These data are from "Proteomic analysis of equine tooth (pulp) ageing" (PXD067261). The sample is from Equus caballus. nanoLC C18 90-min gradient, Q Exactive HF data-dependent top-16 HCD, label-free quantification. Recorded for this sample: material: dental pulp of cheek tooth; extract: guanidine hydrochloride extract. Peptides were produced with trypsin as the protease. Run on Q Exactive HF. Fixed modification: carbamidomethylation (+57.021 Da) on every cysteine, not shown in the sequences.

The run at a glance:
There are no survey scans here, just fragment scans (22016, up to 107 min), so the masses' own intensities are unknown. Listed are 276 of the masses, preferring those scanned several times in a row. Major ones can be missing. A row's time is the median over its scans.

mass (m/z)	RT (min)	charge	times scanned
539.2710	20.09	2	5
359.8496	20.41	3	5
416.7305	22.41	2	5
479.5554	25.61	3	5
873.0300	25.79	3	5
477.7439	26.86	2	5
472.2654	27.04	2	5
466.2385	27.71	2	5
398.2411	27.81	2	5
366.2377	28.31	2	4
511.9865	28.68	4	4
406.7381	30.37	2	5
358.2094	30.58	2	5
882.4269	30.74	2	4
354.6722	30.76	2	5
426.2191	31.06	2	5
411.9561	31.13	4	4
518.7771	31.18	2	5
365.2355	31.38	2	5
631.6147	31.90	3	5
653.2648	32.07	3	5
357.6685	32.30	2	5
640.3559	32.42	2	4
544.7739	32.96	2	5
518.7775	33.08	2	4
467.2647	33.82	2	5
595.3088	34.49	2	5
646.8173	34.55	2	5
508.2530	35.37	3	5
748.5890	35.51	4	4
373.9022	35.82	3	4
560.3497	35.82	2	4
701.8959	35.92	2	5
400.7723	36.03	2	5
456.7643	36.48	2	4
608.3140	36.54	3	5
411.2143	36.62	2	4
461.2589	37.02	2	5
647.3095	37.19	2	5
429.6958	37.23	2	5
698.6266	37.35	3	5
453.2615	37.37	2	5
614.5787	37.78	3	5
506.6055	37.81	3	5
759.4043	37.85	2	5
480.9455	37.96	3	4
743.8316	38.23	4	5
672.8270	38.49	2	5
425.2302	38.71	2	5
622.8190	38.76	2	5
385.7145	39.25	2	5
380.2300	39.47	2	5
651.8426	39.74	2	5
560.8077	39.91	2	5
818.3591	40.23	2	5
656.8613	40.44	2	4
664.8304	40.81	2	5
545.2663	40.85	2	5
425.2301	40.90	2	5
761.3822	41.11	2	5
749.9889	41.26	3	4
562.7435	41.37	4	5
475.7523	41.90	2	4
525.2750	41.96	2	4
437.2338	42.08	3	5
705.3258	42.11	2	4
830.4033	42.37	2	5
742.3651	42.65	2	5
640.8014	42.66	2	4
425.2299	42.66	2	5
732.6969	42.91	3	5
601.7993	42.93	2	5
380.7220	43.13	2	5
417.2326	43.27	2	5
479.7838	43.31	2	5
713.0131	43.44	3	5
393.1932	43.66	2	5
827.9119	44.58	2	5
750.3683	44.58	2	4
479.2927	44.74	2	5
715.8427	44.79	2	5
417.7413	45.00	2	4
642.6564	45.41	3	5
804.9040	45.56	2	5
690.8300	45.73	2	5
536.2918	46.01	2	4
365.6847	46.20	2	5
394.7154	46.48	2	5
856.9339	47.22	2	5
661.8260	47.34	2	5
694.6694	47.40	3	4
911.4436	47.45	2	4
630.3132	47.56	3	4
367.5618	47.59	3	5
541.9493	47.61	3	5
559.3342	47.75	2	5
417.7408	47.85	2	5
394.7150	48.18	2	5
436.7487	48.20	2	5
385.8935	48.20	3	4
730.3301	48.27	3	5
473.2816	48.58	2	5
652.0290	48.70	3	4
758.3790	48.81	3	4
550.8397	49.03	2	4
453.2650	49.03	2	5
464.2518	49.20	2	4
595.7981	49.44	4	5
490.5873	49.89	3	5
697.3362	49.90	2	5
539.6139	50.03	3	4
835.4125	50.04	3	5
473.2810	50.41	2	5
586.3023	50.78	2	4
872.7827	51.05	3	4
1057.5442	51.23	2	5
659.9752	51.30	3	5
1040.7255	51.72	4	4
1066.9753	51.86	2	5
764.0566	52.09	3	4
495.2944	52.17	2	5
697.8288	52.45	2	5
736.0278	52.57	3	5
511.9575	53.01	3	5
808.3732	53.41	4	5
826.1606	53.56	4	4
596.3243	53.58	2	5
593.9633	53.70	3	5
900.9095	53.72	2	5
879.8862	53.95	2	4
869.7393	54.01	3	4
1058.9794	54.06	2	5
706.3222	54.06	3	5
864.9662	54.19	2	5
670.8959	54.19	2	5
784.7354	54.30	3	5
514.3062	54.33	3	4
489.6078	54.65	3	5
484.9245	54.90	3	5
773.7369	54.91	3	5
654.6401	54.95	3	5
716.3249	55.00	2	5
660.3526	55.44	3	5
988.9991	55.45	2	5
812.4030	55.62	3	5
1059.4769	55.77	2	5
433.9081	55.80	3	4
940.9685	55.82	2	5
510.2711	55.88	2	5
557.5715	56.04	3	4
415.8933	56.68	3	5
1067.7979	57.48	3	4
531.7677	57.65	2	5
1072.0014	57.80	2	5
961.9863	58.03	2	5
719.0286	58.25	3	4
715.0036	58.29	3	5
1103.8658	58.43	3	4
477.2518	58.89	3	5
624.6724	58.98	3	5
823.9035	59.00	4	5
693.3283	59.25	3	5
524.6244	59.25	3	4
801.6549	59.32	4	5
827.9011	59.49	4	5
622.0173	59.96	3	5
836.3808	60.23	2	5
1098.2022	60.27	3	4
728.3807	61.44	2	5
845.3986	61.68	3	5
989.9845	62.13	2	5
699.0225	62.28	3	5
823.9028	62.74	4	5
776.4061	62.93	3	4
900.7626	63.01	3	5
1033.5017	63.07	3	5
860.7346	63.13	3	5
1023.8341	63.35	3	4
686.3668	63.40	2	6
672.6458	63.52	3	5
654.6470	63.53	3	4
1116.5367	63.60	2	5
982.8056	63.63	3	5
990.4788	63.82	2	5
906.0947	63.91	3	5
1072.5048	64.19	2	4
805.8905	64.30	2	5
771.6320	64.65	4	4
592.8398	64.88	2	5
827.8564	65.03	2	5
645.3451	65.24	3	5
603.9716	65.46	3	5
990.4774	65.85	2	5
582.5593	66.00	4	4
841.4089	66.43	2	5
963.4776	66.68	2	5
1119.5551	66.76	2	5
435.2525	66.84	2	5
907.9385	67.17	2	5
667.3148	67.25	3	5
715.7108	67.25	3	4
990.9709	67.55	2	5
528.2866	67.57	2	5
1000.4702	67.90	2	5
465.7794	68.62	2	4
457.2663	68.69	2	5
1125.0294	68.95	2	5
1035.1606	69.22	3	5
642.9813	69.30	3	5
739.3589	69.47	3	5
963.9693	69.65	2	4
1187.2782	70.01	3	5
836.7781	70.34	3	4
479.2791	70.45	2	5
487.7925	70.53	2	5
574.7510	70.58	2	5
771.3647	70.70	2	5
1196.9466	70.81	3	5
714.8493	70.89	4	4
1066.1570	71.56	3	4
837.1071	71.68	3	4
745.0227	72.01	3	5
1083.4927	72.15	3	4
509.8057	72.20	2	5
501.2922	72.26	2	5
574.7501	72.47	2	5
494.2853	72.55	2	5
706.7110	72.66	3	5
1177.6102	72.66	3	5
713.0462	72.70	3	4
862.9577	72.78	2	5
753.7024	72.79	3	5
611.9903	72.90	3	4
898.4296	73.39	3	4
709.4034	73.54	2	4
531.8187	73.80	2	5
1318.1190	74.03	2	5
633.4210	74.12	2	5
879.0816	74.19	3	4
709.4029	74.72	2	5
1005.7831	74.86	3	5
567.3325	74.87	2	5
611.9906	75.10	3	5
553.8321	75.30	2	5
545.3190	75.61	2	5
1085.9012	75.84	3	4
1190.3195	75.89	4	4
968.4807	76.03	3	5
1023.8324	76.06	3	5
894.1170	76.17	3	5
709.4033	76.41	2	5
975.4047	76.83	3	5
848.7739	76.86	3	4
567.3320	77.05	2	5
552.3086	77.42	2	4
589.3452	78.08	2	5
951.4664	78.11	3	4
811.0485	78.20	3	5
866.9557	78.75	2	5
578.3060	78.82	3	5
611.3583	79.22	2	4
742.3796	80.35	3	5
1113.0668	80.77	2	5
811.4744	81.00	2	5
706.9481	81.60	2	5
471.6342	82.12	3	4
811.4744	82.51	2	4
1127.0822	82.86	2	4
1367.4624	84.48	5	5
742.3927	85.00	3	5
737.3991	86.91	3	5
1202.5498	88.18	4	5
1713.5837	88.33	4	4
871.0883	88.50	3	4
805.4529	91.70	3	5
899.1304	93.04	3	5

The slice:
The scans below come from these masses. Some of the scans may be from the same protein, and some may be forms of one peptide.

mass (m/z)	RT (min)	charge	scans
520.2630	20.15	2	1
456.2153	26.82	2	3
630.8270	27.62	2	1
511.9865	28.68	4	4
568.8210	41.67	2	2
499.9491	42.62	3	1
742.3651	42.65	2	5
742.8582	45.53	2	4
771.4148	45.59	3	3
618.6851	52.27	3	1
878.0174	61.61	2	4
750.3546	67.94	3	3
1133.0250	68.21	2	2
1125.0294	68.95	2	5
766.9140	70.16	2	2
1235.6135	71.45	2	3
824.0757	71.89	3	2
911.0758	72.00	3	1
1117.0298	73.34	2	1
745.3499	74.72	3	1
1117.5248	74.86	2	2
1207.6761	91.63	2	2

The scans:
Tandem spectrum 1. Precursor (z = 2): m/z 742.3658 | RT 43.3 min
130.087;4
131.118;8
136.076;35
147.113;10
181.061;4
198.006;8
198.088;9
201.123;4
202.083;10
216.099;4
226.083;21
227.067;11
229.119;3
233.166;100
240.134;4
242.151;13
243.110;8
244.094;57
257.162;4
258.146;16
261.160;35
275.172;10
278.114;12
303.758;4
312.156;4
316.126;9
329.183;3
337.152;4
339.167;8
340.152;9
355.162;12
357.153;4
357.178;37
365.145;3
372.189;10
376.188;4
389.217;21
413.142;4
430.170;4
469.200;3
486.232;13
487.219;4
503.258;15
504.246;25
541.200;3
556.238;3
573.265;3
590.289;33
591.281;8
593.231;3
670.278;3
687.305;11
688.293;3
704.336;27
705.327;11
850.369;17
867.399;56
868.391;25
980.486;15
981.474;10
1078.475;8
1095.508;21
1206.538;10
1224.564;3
Labelled peaks: 130.087: y1-NH3 | 136.076: immonium Y | 147.113: y1 | 201.123: int(DI-CO) | 202.083: int(NS) | 216.099: int(QD-CO) | 229.119: int(DI) | 233.166: a2 | 242.151: int(LQ) | 243.110: int(NQ) | 244.094: int(QD) | 257.162: y2-H2O | 258.146: y2-NH3 | 261.160: b2 | 275.172: y2 | 278.114: int(YN) | 316.126: int(NSN) | 357.153: int(NNQ) | 357.178: int(LQD) | 365.145: int(YNS) | 372.189: b3-NH3 | 389.217: b3 | 430.170: int(NSNN) | 486.232: b4-H2O | 487.219: b4-NH3 | 503.258: y4 | 504.246: b4 | 573.265: y5-NH3 | 590.289: y5 | 687.305: y6-NH3 | 704.336: y6 | 850.369: y7-NH3 | 867.399: y7 | 980.486: y8 | 981.474: b8 | 1078.475: b9-NH3 | 1095.508: b9 | 1206.538: y10-NH3
Ranking:
#1 FLQDIYNSNNQK - almost certain, 99%
Protein: Fibrinogen gamma chain (FGG, F6W2Y1)

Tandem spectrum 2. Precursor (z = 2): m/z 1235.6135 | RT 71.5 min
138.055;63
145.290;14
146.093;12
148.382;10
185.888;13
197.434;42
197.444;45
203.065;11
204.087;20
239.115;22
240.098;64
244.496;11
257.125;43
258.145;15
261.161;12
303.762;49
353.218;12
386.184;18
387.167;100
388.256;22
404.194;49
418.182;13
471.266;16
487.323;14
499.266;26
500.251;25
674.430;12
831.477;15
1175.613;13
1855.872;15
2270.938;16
Labelled peaks: 239.115: b2-H2O | 240.098: b2-NH3 | 257.125: b2 | 258.145: y2-NH3 | 261.161: int(FL) | 386.184: b3-H2O | 387.167: b3-NH3 | 388.256: y3 | 404.194: b3 | 487.323: y4 | 499.266: b4-H2O | 500.251: b4-NH3 | 831.477: y7
Ranking:
#1 QQFLVYCEIDATGNGWTVLQK - highly likely, 90%
Protein: Fibrinogen gamma chain (FGG, F6W2Y1)

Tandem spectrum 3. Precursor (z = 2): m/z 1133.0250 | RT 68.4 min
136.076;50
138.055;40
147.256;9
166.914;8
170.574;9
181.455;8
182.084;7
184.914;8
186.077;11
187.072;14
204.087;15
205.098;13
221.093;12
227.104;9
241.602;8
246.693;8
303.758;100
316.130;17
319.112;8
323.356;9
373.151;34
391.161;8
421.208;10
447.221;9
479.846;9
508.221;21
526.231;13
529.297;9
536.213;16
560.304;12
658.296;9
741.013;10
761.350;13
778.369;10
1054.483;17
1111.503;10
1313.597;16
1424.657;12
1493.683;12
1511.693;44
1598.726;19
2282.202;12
Labelled peaks: 136.076: immonium Y | 187.072: b2 | 205.098: int(GF) | 221.093: int(GY) | 316.130: b3-H2O | 373.151: b4-H2O | 391.161: b4 | 421.208: int(GYLS) | 447.221: y4 | 536.213: b5-H2O | 560.304: y5 | 761.350: y6-NH3 | 778.369: y6 | 1054.483: y8 | 1313.597: y11 | 1493.683: y13-H2O | 1511.693: y13 | 1598.726: y14
Ranking:
#1 EGFGYLSPTGTTEFW(diox)LGNEK - about even, 40%
#2 none of these - about even, 60%
Protein: Fibrinogen gamma chain (FGG, F6W2Y1), if the peptide is right

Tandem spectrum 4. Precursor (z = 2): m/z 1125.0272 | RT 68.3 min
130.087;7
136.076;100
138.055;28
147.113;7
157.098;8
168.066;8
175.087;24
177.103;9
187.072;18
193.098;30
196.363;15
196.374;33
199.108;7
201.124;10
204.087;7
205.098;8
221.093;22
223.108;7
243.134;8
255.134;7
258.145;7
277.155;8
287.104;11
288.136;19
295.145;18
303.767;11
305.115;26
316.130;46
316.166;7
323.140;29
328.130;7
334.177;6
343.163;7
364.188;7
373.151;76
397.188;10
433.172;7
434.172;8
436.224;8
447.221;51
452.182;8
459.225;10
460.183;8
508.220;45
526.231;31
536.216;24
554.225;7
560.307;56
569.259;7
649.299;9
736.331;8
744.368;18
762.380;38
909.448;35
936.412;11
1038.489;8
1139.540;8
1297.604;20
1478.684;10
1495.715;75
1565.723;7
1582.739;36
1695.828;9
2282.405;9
Labelled peaks: 130.087: y1-NH3 | 136.076: immonium Y | 147.113: y1 | 177.103: int(GF-CO) | 187.072: b2 | 193.098: int(GY-CO) | 199.108: int(PT) | 201.124: int(LS) | 205.098: int(GF) | 221.093: int(GY) | 258.145: y2-H2O | 277.155: int(YL) | 316.130: b3-H2O | 316.166: int(W(ox)L) | 334.177: int(GYL) | 343.163: int(SPTG) | 364.188: int(YLS) | 373.151: b4-H2O | 447.221: y4 | 526.231: a5 | 536.216: b5-H2O | 554.225: b5 | 560.307: y5 | 736.331: b7-H2O | 744.368: y6-H2O | 762.380: y6 | 909.448: y7 | 1038.489: y8 | 1139.540: y9 | 1297.604: y11 | 1478.684: y13-NH3 | 1495.715: y13 | 1565.723: y14-NH3 | 1582.739: y14 | 1695.828: y15
Ranking:
#1 EGFGYLSPTGTTEFW(ox)LGNEK - highly likely, 90%
Protein: Fibrinogen gamma chain (FGG, F6W2Y1)

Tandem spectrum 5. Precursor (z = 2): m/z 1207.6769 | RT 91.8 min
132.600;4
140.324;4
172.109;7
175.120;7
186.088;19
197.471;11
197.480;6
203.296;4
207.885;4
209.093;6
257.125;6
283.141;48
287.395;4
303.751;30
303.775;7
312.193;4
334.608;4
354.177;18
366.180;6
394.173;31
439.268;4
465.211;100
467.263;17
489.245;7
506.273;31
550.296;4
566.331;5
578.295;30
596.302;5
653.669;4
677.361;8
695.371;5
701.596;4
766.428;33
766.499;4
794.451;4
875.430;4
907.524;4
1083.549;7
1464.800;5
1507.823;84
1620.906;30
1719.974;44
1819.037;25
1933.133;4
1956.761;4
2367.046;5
Labelled peaks: 175.120: y1 | 186.088: int(GQ) | 209.093: b2-H2O | 257.125: int(GQA) | 283.141: int(PGQ) | 312.193: int(PLT) | 354.177: int(PGQA) | 394.173: b4-H2O | 465.211: b5-H2O | 467.263: int(PGQAL) | 489.245: y4-NH3 | 506.273: y4 | 566.331: int(PGQALV) | 578.295: b6-H2O | 596.302: b6 | 677.361: b7-H2O | 695.371: b7 | 766.428: y6 | 794.451: b8 | 907.524: b9 | 1083.549: y9 | 1507.823: y13 | 1620.906: y14 | 1719.974: y15 | 1819.037: y16
Ranking:
#1 EPGQALVVLPLTITTDFIPSFR - highly likely, 90%
Protein: Complement C3 (C3, A0A9L0RG95)

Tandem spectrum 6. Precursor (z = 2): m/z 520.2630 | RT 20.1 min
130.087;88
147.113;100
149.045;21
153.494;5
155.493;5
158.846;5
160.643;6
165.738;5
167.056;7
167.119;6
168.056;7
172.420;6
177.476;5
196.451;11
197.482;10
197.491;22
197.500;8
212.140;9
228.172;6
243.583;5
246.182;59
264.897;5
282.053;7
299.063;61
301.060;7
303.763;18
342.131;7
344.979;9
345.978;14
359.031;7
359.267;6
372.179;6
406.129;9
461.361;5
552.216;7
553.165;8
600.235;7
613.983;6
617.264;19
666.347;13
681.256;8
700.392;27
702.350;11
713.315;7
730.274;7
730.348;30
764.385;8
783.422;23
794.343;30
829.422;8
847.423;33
Labelled peaks: 130.087: y1-NH3 | 147.113: y1 | 212.140: b2-CH4SO | 228.172: y2-H2O | 246.182: y2 | 359.267: y3 | 372.179: int(EEI) | 406.129: int(M(ox)EE) | 552.216: b4 | 553.165: int(M(ox)M(ox)EE) | 617.264: b5-CH4SO | 681.256: b5 | 700.392: y6-CH4SO | 730.348: b6-CH4SO | 764.385: y6 | 794.343: b6 | 847.423: y7-CH4SO
Ranking:
#1 KM(ox)M(ox)EEIVK - almost certain, 99%
Protein: Fibrinogen gamma chain (FGG, F6W2Y1)

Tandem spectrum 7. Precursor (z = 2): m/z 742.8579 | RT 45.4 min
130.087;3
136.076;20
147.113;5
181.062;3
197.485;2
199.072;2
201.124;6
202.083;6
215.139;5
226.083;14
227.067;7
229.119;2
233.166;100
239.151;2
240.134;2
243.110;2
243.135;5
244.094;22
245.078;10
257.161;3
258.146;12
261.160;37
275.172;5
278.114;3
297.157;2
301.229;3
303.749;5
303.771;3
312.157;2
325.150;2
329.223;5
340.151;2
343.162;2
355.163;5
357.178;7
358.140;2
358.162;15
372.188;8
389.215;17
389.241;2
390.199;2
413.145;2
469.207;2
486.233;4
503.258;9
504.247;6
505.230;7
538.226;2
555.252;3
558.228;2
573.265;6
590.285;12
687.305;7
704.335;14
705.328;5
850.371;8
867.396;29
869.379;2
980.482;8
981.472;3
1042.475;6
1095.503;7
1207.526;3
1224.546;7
Compared with scan 1, the neutral mass is about 0.98 Da heavier. Recurring here: scan 1's b2, y1, y2, y4, y5, y6, y7 and y8. Shifted by that mass: scan 1's b3 to 390.199, b4 to 505.230.
Labelled peaks: 130.087: y1-NH3 | 136.076: immonium Y | 147.113: y1 | 201.124: int(DI-CO) | 202.083: int(NS) | 215.139: int(LQ(deam)-CO) | 229.119: int(DI) | 233.166: a2 | 243.110: int(NQ) | 243.135: int(LQ(deam)) | 245.078: int(Q(deam)D) | 257.161: y2-H2O | 258.146: y2-NH3 | 261.160: b2 | 275.172: y2 | 278.114: int(YN) | 358.162: int(LQ(deam)D) | 372.188: b3-H2O | 389.215: y3 | 390.199: b3 | 486.233: y4-NH3 | 503.258: y4 | 505.230: b4 | 573.265: y5-NH3 | 590.285: y5 | 687.305: y6-NH3 | 704.335: y6 | 850.371: y7-NH3 | 867.396: y7 | 980.482: y8 | 1095.503: y9 | 1207.526: y10-NH3 | 1224.546: y10
Ranking:
#1 FLQ(deam)DIYNSNNQK - almost certain, 99%
Protein: Fibrinogen gamma chain (FGG, F6W2Y1)

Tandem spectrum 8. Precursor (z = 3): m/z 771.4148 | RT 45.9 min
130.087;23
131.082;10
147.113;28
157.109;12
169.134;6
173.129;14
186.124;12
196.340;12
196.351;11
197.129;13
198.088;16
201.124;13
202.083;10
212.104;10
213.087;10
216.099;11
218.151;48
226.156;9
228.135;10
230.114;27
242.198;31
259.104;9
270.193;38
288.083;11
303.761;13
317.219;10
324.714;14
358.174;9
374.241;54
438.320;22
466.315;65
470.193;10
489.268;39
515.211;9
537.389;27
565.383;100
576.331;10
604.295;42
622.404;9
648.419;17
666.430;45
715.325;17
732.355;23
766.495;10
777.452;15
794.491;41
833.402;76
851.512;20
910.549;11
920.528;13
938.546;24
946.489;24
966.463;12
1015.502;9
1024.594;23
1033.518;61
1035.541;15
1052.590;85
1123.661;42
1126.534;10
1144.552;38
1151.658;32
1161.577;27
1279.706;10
Labelled peaks: 130.087: y1-NH3 | 147.113: y1 | 169.134: int(PV-CO) | 197.129: int(PV) | 198.088: int(QS-H2O) | 201.124: y2-NH3 | 202.083: int(SN) | 212.104: int(TQ-H2O) | 216.099: int(QS) | 218.151: y2 | 228.135: int(VQ) | 230.114: int(TQ) | 242.198: a2 | 259.104: int(GSN) | 270.193: b2 | 288.083: int(DDG) | 317.219: y3 | 324.714: b6-H2O^2+ | 358.174: int(GSNV) | 374.241: y4 | 438.320: a4 | 466.315: b4 | 489.268: y5 | 537.389: a5 | 565.383: b5 | 576.331: b11^2+ | 604.295: y6 | 648.419: b6-H2O | 666.430: b6 | 715.325: y7-NH3 | 732.355: y7 | 766.495: a7 | 794.491: b7 | 833.402: y8 | 851.512: b8 | 910.549: a9 | 920.528: b9-H2O | 938.546: b9 | 946.489: y9 | 1015.502: y10-H2O | 1024.594: a10 | 1033.518: y10 | 1052.590: b10 | 1123.661: a11 | 1144.552: y11-NH3 | 1151.658: b11 | 1161.577: y11 | 1279.706: b12
Ranking:
#1 RIPVVTQGSNVQSLTQDDGVAK - almost certain, 99%
Protein: Complement C3 (C3, A0A9L0RG95)

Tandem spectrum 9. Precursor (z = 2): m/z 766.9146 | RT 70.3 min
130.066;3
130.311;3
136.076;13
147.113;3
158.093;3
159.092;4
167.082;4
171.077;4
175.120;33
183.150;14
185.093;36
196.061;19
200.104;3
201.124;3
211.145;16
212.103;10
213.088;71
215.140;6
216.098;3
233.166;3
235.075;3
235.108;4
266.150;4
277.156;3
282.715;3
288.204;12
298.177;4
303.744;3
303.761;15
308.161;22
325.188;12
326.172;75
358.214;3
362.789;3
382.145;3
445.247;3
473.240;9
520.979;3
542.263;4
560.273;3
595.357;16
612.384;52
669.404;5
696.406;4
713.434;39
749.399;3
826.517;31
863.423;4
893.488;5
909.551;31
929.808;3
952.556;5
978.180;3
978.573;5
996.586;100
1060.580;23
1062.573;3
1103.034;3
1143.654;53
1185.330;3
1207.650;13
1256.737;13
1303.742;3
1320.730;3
Labelled peaks: 158.093: y1-NH3 | 175.120: y1 | 183.150: int(PL-CO) | 185.093: a2 | 211.145: int(PL) | 212.103: int(PN) | 213.088: b2 | 215.140: int(IT) | 235.075: int(SM(ox)) | 235.108: int(FS) | 288.204: y2 | 298.177: a3 | 308.161: b3-H2O | 325.188: int(PNI) | 326.172: b3 | 358.214: int(PLF) | 382.145: int(FSM(ox)) | 445.247: a4 | 473.240: b4 | 542.263: b5-H2O | 560.273: b5 | 595.357: y5-NH3 | 612.384: y5 | 696.406: y6-NH3 | 713.434: y6 | 826.517: y7 | 909.551: y8-CH4SO | 996.586: y9-CH4SO | 1060.580: y9 | 1143.654: y10-CH4SO | 1207.650: y10 | 1256.737: y11-CH4SO | 1320.730: y11
Ranking:
#1 DPLFSM(ox)ITPNILR - almost certain, 99%
Protein: Complement C3 (C3, A0A9L0RG95)

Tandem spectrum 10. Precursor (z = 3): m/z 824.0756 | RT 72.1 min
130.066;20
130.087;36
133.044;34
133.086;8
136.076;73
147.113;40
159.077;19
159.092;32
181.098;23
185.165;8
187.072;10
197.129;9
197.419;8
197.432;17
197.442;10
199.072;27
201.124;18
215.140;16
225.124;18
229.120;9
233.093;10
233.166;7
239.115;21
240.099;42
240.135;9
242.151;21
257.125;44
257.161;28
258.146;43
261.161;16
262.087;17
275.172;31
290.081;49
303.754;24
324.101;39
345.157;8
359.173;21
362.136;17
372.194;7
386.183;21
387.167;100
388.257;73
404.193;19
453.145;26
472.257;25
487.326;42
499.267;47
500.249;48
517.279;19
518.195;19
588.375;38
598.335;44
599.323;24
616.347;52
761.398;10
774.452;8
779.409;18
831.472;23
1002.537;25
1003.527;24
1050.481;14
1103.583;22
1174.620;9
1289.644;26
The same neutral mass as scan 2, in a different charge state. Recurring here: scan 2's b2, b3, y3, y4 and y7.
Labelled peaks: 130.087: y1-NH3 | 133.044: immonium C(cam) | 136.076: immonium Y | 147.113: y1 | 159.077: int(TG) | 159.092: immonium W | 187.072: int(DA) | 201.124: int(TV) | 229.120: int(ID) | 233.166: int(FL-CO) | 239.115: b2-H2O | 240.099: b2-NH3 | 242.151: int(LQ) | 257.125: b2 | 257.161: y2-H2O | 258.146: y2-NH3 | 261.161: int(FL) | 262.087: int(CE-CO) | 275.172: y2 | 290.081: int(CE) | 324.101: int(YC) | 345.157: int(GWT) | 386.183: b3-H2O | 387.167: b3-NH3 | 388.257: y3 | 404.193: b3 | 453.145: int(YCE) | 487.326: y4 | 499.267: b4-H2O | 500.249: b4-NH3 | 517.279: b4 | 518.195: int(CEID) | 588.375: y5 | 598.335: b5-H2O | 599.323: b5-NH3 | 616.347: b5 | 761.398: b6-H2O | 774.452: y6 | 779.409: b6 | 831.472: y7 | 1002.537: y9 | 1050.481: b8-H2O | 1103.583: y10 | 1174.620: y11 | 1289.644: y12
Ranking:
#1 QQFLVYCEIDATGNGWTVLQK - almost certain, 99%
Protein: Fibrinogen gamma chain (FGG, F6W2Y1)

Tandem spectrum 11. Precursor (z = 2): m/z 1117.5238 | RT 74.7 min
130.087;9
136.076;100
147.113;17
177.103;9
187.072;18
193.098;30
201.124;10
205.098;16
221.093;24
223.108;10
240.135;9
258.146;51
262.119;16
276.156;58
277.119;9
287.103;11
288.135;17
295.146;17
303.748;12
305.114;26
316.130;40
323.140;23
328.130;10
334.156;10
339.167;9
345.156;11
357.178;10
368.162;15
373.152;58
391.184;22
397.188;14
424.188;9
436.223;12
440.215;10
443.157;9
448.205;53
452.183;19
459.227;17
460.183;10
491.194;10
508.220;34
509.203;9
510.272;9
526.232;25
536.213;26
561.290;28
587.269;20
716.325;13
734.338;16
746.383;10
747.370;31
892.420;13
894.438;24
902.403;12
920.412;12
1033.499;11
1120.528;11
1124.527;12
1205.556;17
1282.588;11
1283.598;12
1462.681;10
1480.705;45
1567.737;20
Against scan 4, this peptide measures about 15.01 Da lighter. Shared peaks include scan 4's b2 and y1. Shifted by that mass: that scan's y6 to 747.370, y7 to 894.438, y9 to 1124.527, y11 to 1282.588, y13 to 1480.705.
Labelled peaks: 130.087: y1-NH3 | 136.076: immonium Y | 147.113: y1 | 177.103: int(GF-CO) | 187.072: b2 | 193.098: int(GY-CO) | 201.124: int(LS) | 205.098: int(GF) | 221.093: int(GY) | 258.146: y2-H2O | 262.119: int(GFG) | 276.156: y2 | 277.119: int(EF) | 316.130: b3-H2O | 334.156: int(FW) | 357.178: int(PTGT) | 368.162: int(FGY) | 373.152: b4-H2O | 391.184: y3 | 448.205: y4 | 536.213: b5-H2O | 561.290: y5 | 587.269: int(PTGTTE) | 747.370: y6 | 894.438: y7 | 1124.527: y9 | 1282.588: y11 | 1283.598: y11 isotope | 1462.681: y13-H2O | 1480.705: y13 | 1567.737: y14
Ranking:
#1 EGFGYLSPTGTTEFWLGN(deam)EK - almost certain, 99%
Protein: Fibrinogen gamma chain (FGG, F6W2Y1)

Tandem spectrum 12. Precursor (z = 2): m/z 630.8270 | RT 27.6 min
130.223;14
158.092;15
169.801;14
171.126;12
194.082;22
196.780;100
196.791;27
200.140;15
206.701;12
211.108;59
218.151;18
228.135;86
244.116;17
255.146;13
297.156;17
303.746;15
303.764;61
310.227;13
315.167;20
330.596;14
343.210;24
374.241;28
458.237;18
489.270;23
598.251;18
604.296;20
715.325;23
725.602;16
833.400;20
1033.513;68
Against scan 8, this peptide measures about 1051.58 Da lighter. Shared peaks include that scan's y2, y4, y5, y6, y8 and y10.
Labelled peaks: 200.140: a2 | 211.108: b2-NH3 | 218.151: y2 | 228.135: b2 | 297.156: b3-H2O | 315.167: b3 | 374.241: y4 | 489.270: y5 | 604.296: y6 | 715.325: y7-NH3 | 833.400: y8 | 1033.513: y10
Ranking:
#1 VQSLTQDDGVAK - almost certain, 99%
Protein: Complement C3 (C3, A0A9L0RG95)

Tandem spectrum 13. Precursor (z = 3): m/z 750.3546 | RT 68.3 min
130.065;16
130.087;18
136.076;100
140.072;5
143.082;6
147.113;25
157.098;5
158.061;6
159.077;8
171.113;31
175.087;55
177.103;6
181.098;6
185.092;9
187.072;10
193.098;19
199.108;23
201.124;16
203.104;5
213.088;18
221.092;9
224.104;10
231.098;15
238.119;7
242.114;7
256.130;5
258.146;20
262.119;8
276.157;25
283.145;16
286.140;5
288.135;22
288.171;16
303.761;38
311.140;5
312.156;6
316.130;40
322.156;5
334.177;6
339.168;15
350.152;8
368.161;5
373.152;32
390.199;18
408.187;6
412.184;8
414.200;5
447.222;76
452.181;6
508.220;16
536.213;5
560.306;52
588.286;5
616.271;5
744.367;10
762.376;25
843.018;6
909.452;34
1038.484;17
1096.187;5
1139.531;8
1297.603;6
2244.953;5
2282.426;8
Same neutral mass as scan 4, at another charge and at about the same time. The peaks in common include that scan's y1, y4, y5, y6, y7, y8, y9 and y11.
Labelled peaks: 130.087: y1-NH3 | 136.076: immonium Y | 147.113: y1 | 157.098: int(SP-CO) | 159.077: a2 | 171.113: int(LG) | 181.098: int(PT-H2O) | 185.092: int(SP) | 187.072: b2 | 193.098: int(GY-CO) | 199.108: int(PT) | 201.124: int(LS) | 203.104: int(TT) | 213.088: int(TE-H2O) | 221.092: int(GY) | 231.098: int(TE) | 238.119: int(PTG-H2O) | 256.130: int(PTG) | 258.146: y2-H2O | 262.119: int(GFG) | 276.157: y2 | 286.140: int(SPT) | 316.130: b3-H2O | 322.156: int(FW(ox)-CO) | 334.177: int(GYL) | 350.152: int(FW(ox)) | 368.161: int(FGY) | 373.152: b4-H2O | 390.199: y3 | 414.200: int(LGNE) | 447.222: y4 | 536.213: b5-H2O | 560.306: y5 | 744.367: y6-H2O | 762.376: y6 | 909.452: y7 | 1038.484: y8 | 1139.531: y9 | 1297.603: y11
Ranking:
#1 EGFGYLSPTGTTEFW(ox)LGNEK - highly likely, 90%
Protein: Fibrinogen gamma chain (FGG, F6W2Y1)

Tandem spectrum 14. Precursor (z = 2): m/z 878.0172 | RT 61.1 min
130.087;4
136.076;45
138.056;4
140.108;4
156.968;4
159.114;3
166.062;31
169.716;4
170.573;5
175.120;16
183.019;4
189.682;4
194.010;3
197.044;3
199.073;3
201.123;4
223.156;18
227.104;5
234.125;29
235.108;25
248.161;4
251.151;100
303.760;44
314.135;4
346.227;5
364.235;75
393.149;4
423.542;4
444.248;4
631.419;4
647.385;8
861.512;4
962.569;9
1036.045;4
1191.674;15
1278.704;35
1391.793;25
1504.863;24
Labelled peaks: 136.076: immonium Y | 175.120: y1 | 201.123: int(IS) | 223.156: a2 | 251.151: b2 | 346.227: b3-H2O | 364.235: b3 | 444.248: int(QTTI) | 647.385: y5 | 861.512: y7 | 962.569: y8 | 1191.674: y10 | 1278.704: y11 | 1391.793: y12 | 1504.863: y13
Ranking:
#1 IHLISTQTTIPYVLR - almost certain, 99%
Protein: Fibrinogen gamma chain (FGG, F6W2Y1)

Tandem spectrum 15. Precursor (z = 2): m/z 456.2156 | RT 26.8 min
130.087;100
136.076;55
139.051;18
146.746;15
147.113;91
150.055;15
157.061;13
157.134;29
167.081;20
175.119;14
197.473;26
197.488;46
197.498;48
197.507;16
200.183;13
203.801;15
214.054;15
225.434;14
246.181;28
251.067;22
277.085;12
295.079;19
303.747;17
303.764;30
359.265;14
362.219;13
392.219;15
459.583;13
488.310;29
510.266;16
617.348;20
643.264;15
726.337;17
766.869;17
Compared with scan 6, this peptide measures about 128.09 Da lighter. Recurring here: that scan's y1, y2 and y3.
Labelled peaks: 130.087: y1-NH3 | 147.113: y1 | 246.181: y2 | 295.079: b2 | 359.265: y3 | 488.310: y4 | 617.348: y5
Ranking:
#1 M(ox)M(ox)EEIVK - almost certain, 99%
Protein: Fibrinogen gamma chain (FGG, F6W2Y1)

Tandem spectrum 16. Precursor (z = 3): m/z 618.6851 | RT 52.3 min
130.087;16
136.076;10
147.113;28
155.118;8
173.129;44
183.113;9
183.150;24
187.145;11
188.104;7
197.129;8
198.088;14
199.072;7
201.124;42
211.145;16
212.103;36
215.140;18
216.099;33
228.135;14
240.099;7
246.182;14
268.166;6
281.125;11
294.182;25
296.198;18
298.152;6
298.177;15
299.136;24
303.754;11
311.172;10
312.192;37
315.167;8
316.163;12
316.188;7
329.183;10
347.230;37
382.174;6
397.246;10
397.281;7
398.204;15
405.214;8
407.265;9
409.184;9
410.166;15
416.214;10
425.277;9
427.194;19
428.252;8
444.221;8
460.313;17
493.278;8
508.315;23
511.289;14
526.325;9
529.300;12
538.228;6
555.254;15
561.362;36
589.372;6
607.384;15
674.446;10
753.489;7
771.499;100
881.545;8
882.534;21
Labelled peaks: 130.087: y1-NH3 | 147.113: y1 | 173.129: a2 | 183.113: b2-H2O | 183.150: int(PL-CO) | 187.145: int(LT-CO) | 188.104: int(NT-CO) | 197.129: int(LT-H2O) | 198.088: int(NT-H2O) | 201.124: b2 | 211.145: int(PL) | 212.103: int(PN) | 215.140: int(LT) | 216.099: int(NT) | 228.135: int(IN) | 246.182: y2 | 281.125: int(PNS-H2O) | 294.182: int(PLT-H2O) | 296.198: b3-H2O | 298.177: int(TIT-H2O) | 299.136: int(PNS) | 311.172: int(INT-H2O) | 312.192: int(PLT) | 315.167: int(SIN) | 316.188: int(TIT) | 329.183: int(INT) | 347.230: y3 | 416.214: int(SINT) | 425.277: int(PLTI) | 427.194: int(NTPN) | 428.252: b4 | 460.313: y4 | 511.289: b5-H2O | 526.325: int(PLTIT) | 529.300: b5 | 555.254: int(PNSQQ) | 561.362: y5 | 674.446: y6 | 753.489: y7-H2O | 771.499: y7 | 881.545: y8-H2O | 882.534: y8-NH3
Ranking:
#1 LSINTPNSQQPLTITVK - almost certain, 99%
Protein: Complement C3 (C3, A0A9L0RG95)

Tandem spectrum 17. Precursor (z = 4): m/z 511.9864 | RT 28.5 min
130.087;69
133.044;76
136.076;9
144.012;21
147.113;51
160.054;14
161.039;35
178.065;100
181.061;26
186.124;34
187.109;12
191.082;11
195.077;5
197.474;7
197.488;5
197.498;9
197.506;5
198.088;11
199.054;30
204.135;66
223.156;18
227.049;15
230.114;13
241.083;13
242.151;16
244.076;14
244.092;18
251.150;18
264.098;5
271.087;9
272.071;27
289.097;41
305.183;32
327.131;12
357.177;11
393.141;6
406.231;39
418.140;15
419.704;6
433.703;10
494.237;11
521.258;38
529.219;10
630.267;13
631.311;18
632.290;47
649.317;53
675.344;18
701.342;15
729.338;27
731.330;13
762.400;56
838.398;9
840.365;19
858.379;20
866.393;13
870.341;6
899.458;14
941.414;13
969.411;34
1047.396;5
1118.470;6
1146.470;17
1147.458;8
Labelled peaks: 130.087: y1-NH3 | 133.044: a1 | 147.113: y1 | 186.124: y2-H2O | 187.109: y2-NH3 | 204.135: y2 | 223.156: int(HI-CO) | 242.151: int(IQ) | 244.092: int(QD) | 251.150: int(HI) | 271.087: b2-H2O | 272.071: b2-NH3 | 289.097: b2 | 305.183: y3 | 357.177: int(IQD) | 406.231: y4 | 418.140: b3 | 494.237: int(HIQD) | 521.258: y5 | 529.219: int(PCRD) | 630.267: int(PCRDT) | 631.311: y6-H2O | 632.290: y6-NH3 | 649.317: y6 | 729.338: int(PCRDTV) | 762.400: y7 | 899.458: y8 | 1047.396: b8 | 1118.470: a9 | 1146.470: b9
Ranking:
#1 CQEPCRDTVHIQDTTGK - almost certain, 99%
Protein: Fibrinogen gamma chain (FGG, F6W2Y1)

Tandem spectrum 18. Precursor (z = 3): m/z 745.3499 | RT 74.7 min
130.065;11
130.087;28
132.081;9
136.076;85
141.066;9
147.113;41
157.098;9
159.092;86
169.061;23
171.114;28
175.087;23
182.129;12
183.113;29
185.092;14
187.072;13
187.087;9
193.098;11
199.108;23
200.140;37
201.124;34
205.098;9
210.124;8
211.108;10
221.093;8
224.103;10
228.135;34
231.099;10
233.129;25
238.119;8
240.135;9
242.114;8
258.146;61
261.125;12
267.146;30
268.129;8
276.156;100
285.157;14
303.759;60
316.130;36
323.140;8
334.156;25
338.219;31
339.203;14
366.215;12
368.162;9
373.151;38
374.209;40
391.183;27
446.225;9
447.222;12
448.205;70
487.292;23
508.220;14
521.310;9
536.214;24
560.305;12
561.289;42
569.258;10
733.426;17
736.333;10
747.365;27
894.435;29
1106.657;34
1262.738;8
The same neutral mass as scan 11, at another charge and at about the same time. The peaks in common include that scan's b2, y1, y2, y3, y4, y5, y6 and y7.
Labelled peaks: 130.087: y1-NH3 | 136.076: immonium Y | 147.113: y1 | 157.098: int(SP-CO) | 159.092: immonium W | 169.061: b2-H2O | 171.114: int(LG) | 183.113: int(LS-H2O) | 185.092: int(SP) | 187.072: b2 | 187.087: y3-H2O^2+ | 193.098: int(GY-CO) | 199.108: int(PT) | 201.124: int(LS) | 205.098: int(GF) | 221.093: int(GY) | 231.099: int(TE) | 258.146: y2-H2O | 276.156: y2 | 316.130: b3-H2O | 334.156: int(FW) | 368.162: int(FGY) | 373.151: b4-H2O | 391.183: y3 | 448.205: y4 | 536.214: b5-H2O | 561.289: y5 | 736.333: b7-H2O | 747.365: y6 | 894.435: y7
Ranking:
#1 EGFGYLSPTGTTEFWLGN(deam)EK - highly likely, 90%
Protein: Fibrinogen gamma chain (FGG, F6W2Y1)

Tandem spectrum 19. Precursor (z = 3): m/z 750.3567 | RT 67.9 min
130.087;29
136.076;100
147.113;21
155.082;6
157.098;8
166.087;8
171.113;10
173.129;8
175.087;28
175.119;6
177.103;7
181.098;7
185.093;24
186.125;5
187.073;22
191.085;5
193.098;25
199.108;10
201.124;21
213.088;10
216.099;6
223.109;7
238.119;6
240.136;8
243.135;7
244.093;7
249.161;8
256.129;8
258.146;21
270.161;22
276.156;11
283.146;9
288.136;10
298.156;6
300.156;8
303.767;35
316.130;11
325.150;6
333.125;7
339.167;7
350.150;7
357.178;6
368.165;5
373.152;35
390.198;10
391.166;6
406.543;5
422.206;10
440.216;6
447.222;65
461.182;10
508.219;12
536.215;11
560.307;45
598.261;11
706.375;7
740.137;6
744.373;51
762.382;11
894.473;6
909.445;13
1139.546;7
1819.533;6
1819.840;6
The same precursor as scan 13 and at about the same time. The peaks in common include scan 13's y1, y2, y3, y4, y5, y6, y7 and y9.
Labelled peaks: 130.087: y1-NH3 | 136.076: immonium Y | 147.113: y1 | 157.098: int(SP-CO) | 171.113: int(LG) | 173.129: int(LS-CO) | 181.098: int(PT-H2O) | 185.093: int(SP) | 187.073: b2 | 199.108: int(PT) | 201.124: int(LS) | 216.099: int(NE-CO) | 238.119: int(PTG-H2O) | 244.093: int(NE) | 256.129: int(PTG) | 258.146: y2-H2O | 276.156: y2 | 316.130: b3-H2O | 350.150: int(FW(ox)) | 357.178: int(PTGT) | 368.165: int(FGY) | 373.152: b4-H2O | 390.198: y3 | 391.166: b4 | 447.222: y4 | 536.215: b5-H2O | 560.307: y5 | 744.373: y6-H2O | 762.382: y6 | 909.445: y7 | 1139.546: y9
Ranking:
#1 EGFGYLSPTGTTEFW(ox)LGNEK - highly likely, 90%
Protein: Fibrinogen gamma chain (FGG, F6W2Y1)

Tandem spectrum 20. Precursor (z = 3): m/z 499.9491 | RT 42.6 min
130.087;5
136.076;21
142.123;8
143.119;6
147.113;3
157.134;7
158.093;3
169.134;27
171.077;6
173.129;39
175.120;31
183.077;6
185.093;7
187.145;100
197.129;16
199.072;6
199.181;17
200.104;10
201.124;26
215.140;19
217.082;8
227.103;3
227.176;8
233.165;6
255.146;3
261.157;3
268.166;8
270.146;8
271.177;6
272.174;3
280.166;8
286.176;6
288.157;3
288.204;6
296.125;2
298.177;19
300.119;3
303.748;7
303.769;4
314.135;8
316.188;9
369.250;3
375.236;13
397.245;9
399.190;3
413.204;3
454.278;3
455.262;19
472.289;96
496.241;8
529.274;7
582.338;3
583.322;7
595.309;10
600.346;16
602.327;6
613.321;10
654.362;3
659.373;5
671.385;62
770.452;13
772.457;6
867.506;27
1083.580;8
Labelled peaks: 158.093: y1-NH3 | 173.129: int(TV-CO) | 175.120: y1 | 185.093: int(PS) | 187.145: a2 | 197.129: b2-H2O | 199.072: int(SE-H2O) | 200.104: int(AQ) | 201.124: int(TV) | 215.140: b2 | 217.082: int(SE) | 227.103: int(EP) | 268.166: int(PVA) | 270.146: int(TVS-H2O) | 271.177: y2-NH3 | 288.157: int(TVS) | 288.204: y2 | 296.125: int(SEP-H2O) | 298.177: b3-H2O | 314.135: int(SEP) | 316.188: b3 | 375.236: y3 | 397.245: b4-H2O | 413.204: int(VSEP) | 454.278: y4-H2O | 455.262: y4-NH3 | 472.289: y4 | 582.338: y5-H2O | 583.322: y5-NH3 | 600.346: y5 | 613.321: b6-H2O | 654.362: y6-NH3 | 671.385: y6 | 770.452: y7 | 867.506: y8 | 1083.580: y10
Ranking:
#1 TITVSEPVAQPSIR - almost certain, 99%
Protein: Ig-like domain-containing protein (LOC100069277, F6T1X0)

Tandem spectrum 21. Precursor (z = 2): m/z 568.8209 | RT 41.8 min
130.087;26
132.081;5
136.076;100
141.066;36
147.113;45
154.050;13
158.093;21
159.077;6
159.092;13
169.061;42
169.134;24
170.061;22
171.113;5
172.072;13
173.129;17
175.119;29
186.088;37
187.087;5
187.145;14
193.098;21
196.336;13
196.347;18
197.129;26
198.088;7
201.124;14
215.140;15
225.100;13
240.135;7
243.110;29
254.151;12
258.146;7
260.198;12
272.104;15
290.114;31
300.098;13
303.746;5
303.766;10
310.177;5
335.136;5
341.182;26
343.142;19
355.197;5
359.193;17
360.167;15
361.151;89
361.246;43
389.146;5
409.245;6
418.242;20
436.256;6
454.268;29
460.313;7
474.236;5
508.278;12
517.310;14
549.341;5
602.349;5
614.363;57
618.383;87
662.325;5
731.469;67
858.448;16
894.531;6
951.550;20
Labelled peaks: 130.087: y1-NH3 | 136.076: immonium Y | 141.066: int(GT-H2O) | 147.113: y1 | 158.093: a2 | 159.077: int(GT) | 169.061: b2-NH3 | 171.113: int(LG) | 172.072: int(NG) | 173.129: int(TV-CO) | 186.088: b2 | 187.145: int(TI-CO) | 197.129: int(TI-H2O) | 201.124: int(TV) | 215.140: int(TI) | 225.100: b3-H2O | 240.135: int(GTV-H2O) | 243.110: b3 | 258.146: int(GTV) | 260.198: y2 | 335.136: int(NGY) | 359.193: int(GTVT) | 361.246: y3 | 389.146: b4-NH3 | 460.313: y4 | 618.383: y6 | 731.469: y7 | 894.531: y8 | 951.550: y9
Ranking:
#1 ANGYLGTVTIK - almost certain, 99%
Protein: Complement C3 (C3, A0A9L0RG95)

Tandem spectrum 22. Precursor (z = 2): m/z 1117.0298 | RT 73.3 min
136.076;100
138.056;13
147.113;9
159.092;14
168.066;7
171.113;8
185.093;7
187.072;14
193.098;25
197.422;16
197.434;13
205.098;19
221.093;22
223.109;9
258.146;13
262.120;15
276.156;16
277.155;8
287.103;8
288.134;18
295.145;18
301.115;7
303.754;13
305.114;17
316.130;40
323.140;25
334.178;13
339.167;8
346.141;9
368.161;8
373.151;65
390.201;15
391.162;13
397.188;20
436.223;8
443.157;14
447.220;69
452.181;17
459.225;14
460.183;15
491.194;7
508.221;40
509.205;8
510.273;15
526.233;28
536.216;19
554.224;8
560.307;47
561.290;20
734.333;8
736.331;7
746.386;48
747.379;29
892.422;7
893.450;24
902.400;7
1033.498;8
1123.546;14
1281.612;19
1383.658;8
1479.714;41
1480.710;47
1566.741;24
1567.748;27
Against scan 18, the neutral mass is about 0.98 Da lighter. Shared peaks include scan 18's b2, y1 and y2. Moved by the same mass: that scan's y3 to 390.201, y4 to 447.220, y5 to 560.307, y6 to 746.386, y7 to 893.450.
Labelled peaks: 136.076: immonium Y | 147.113: y1 | 159.092: immonium W | 171.113: int(LG) | 185.093: int(SP) | 187.072: b2 | 193.098: int(GY-CO) | 205.098: int(GF) | 221.093: int(GY) | 258.146: y2-H2O | 262.120: int(GFG) | 276.156: y2 | 277.155: int(YL) | 301.115: int(GNE) | 316.130: b3-H2O | 334.178: int(GYL) | 368.161: int(FGY) | 373.151: b4-H2O | 390.201: y3 | 391.162: b4 | 447.220: y4 | 526.233: a5 | 536.216: b5-H2O | 554.224: b5 | 560.307: y5 | 736.331: b7-H2O | 746.386: y6 | 893.450: y7 | 1123.546: y9 | 1281.612: y11 | 1479.714: y13 | 1480.710: y13 isotope | 1566.741: y14 | 1567.748: y14 isotope
Ranking:
#1 EGFGYLSPTGTTEFWLGNEK - almost certain, 99%
Protein: Fibrinogen gamma chain (FGG, F6W2Y1)

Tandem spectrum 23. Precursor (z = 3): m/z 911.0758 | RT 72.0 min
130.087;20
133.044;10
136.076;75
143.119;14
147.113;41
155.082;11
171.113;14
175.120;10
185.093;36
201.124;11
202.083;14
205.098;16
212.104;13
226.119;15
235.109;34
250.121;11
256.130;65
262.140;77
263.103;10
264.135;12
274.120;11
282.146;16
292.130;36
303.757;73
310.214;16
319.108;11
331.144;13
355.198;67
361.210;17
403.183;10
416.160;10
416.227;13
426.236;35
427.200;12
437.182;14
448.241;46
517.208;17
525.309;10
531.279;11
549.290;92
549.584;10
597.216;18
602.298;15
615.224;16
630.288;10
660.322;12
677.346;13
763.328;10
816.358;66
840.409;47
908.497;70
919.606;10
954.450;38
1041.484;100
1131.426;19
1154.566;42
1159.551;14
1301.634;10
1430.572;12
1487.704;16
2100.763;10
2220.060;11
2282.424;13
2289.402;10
Labelled peaks: 130.087: y1-NH3 | 133.044: immonium C(cam) | 136.076: immonium Y | 143.119: int(GI-CO) | 147.113: y1 | 171.113: int(GI) | 201.124: int(LS) | 202.083: int(SN) | 205.098: b2 | 235.109: int(DF-CO) | 262.140: y2 | 263.103: int(DF) | 264.135: a3 | 274.120: b3-H2O | 292.130: b3 | 319.108: int(TCG) | 331.144: int(CGI) | 361.210: y3 | 403.183: int(TSVD) | 437.182: b4-H2O | 448.241: y4 | 517.208: int(PTTCG) | 531.279: y5-H2O | 549.290: y5 | 597.216: b5-H2O | 615.224: b5 | 630.288: int(PTTCGI) | 660.322: y6-NH3 | 677.346: y6 | 840.409: y7 | 954.450: y8 | 1041.484: y9 | 1131.426: b10 | 1154.566: y10 | 1301.634: y11 | 1430.572: b13 | 1487.704: y13
Ranking:
#1 FGSYCPTTCGIADFLSNYQTSVDK - almost certain, 99%
Protein: Fibrinogen gamma chain (FGG, F6W2Y1)

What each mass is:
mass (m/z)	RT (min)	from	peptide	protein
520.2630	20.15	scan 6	KM(ox)M(ox)EEIVK	FGG
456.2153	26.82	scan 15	M(ox)M(ox)EEIVK	FGG
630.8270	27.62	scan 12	VQSLTQDDGVAK	Complement C3 (A0A9L0RG95)
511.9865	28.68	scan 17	CQEPCRDTVHIQDTTGK	FGG
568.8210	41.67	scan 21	ANGYLGTVTIK	Complement C3 (A0A9L0RG95)
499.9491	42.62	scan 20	TITVSEPVAQPSIR	Ig-like domain-containing protein (F6T1X0)
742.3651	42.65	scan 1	FLQDIYNSNNQK	FGG
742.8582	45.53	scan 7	FLQ(deam)DIYNSNNQK	FGG
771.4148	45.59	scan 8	RIPVVTQGSNVQSLTQDDGVAK	Complement C3 (A0A9L0RG95)
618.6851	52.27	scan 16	LSINTPNSQQPLTITVK	Complement C3 (A0A9L0RG95)
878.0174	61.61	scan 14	IHLISTQTTIPYVLR	FGG
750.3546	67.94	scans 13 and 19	EGFGYLSPTGTTEFW(ox)LGNEK	FGG
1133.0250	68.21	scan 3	EGFGYLSPTGTTEFW(diox)LGNEK (only a guess)	FGG, if the peptide is right
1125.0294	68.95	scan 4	EGFGYLSPTGTTEFW(ox)LGNEK	FGG
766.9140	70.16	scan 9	DPLFSM(ox)ITPNILR	Complement C3 (A0A9L0RG95)
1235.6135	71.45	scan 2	QQFLVYCEIDATGNGWTVLQK	FGG
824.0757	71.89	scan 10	QQFLVYCEIDATGNGWTVLQK	FGG
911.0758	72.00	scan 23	FGSYCPTTCGIADFLSNYQTSVDK	FGG
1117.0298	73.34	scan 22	EGFGYLSPTGTTEFWLGNEK	FGG
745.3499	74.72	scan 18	EGFGYLSPTGTTEFWLGN(deam)EK	FGG
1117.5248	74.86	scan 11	EGFGYLSPTGTTEFWLGN(deam)EK	FGG
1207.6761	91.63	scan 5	EPGQALVVLPLTITTDFIPSFR	Complement C3 (A0A9L0RG95)

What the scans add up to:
- Scans 1, 2, 4, 6, 7, 10, 11, 13, 14, 15, 17, 18, 19, 22 and 23: 8 peptides of Fibrinogen gamma chain (FGG, F6W2Y1). These scans cover residues 41-64, 114-121, 135-146, 161-177, 209-229 and 246-280 of its 444 residues. Scan 3 may belong here too.
- Scans 5, 8, 9, 12, 16 and 21: 6 peptides of Complement C3 (C3, A0A9L0RG95). These scans cover residues 97-109, 153-163, 459-497 and 581-602 of its 1736 residues.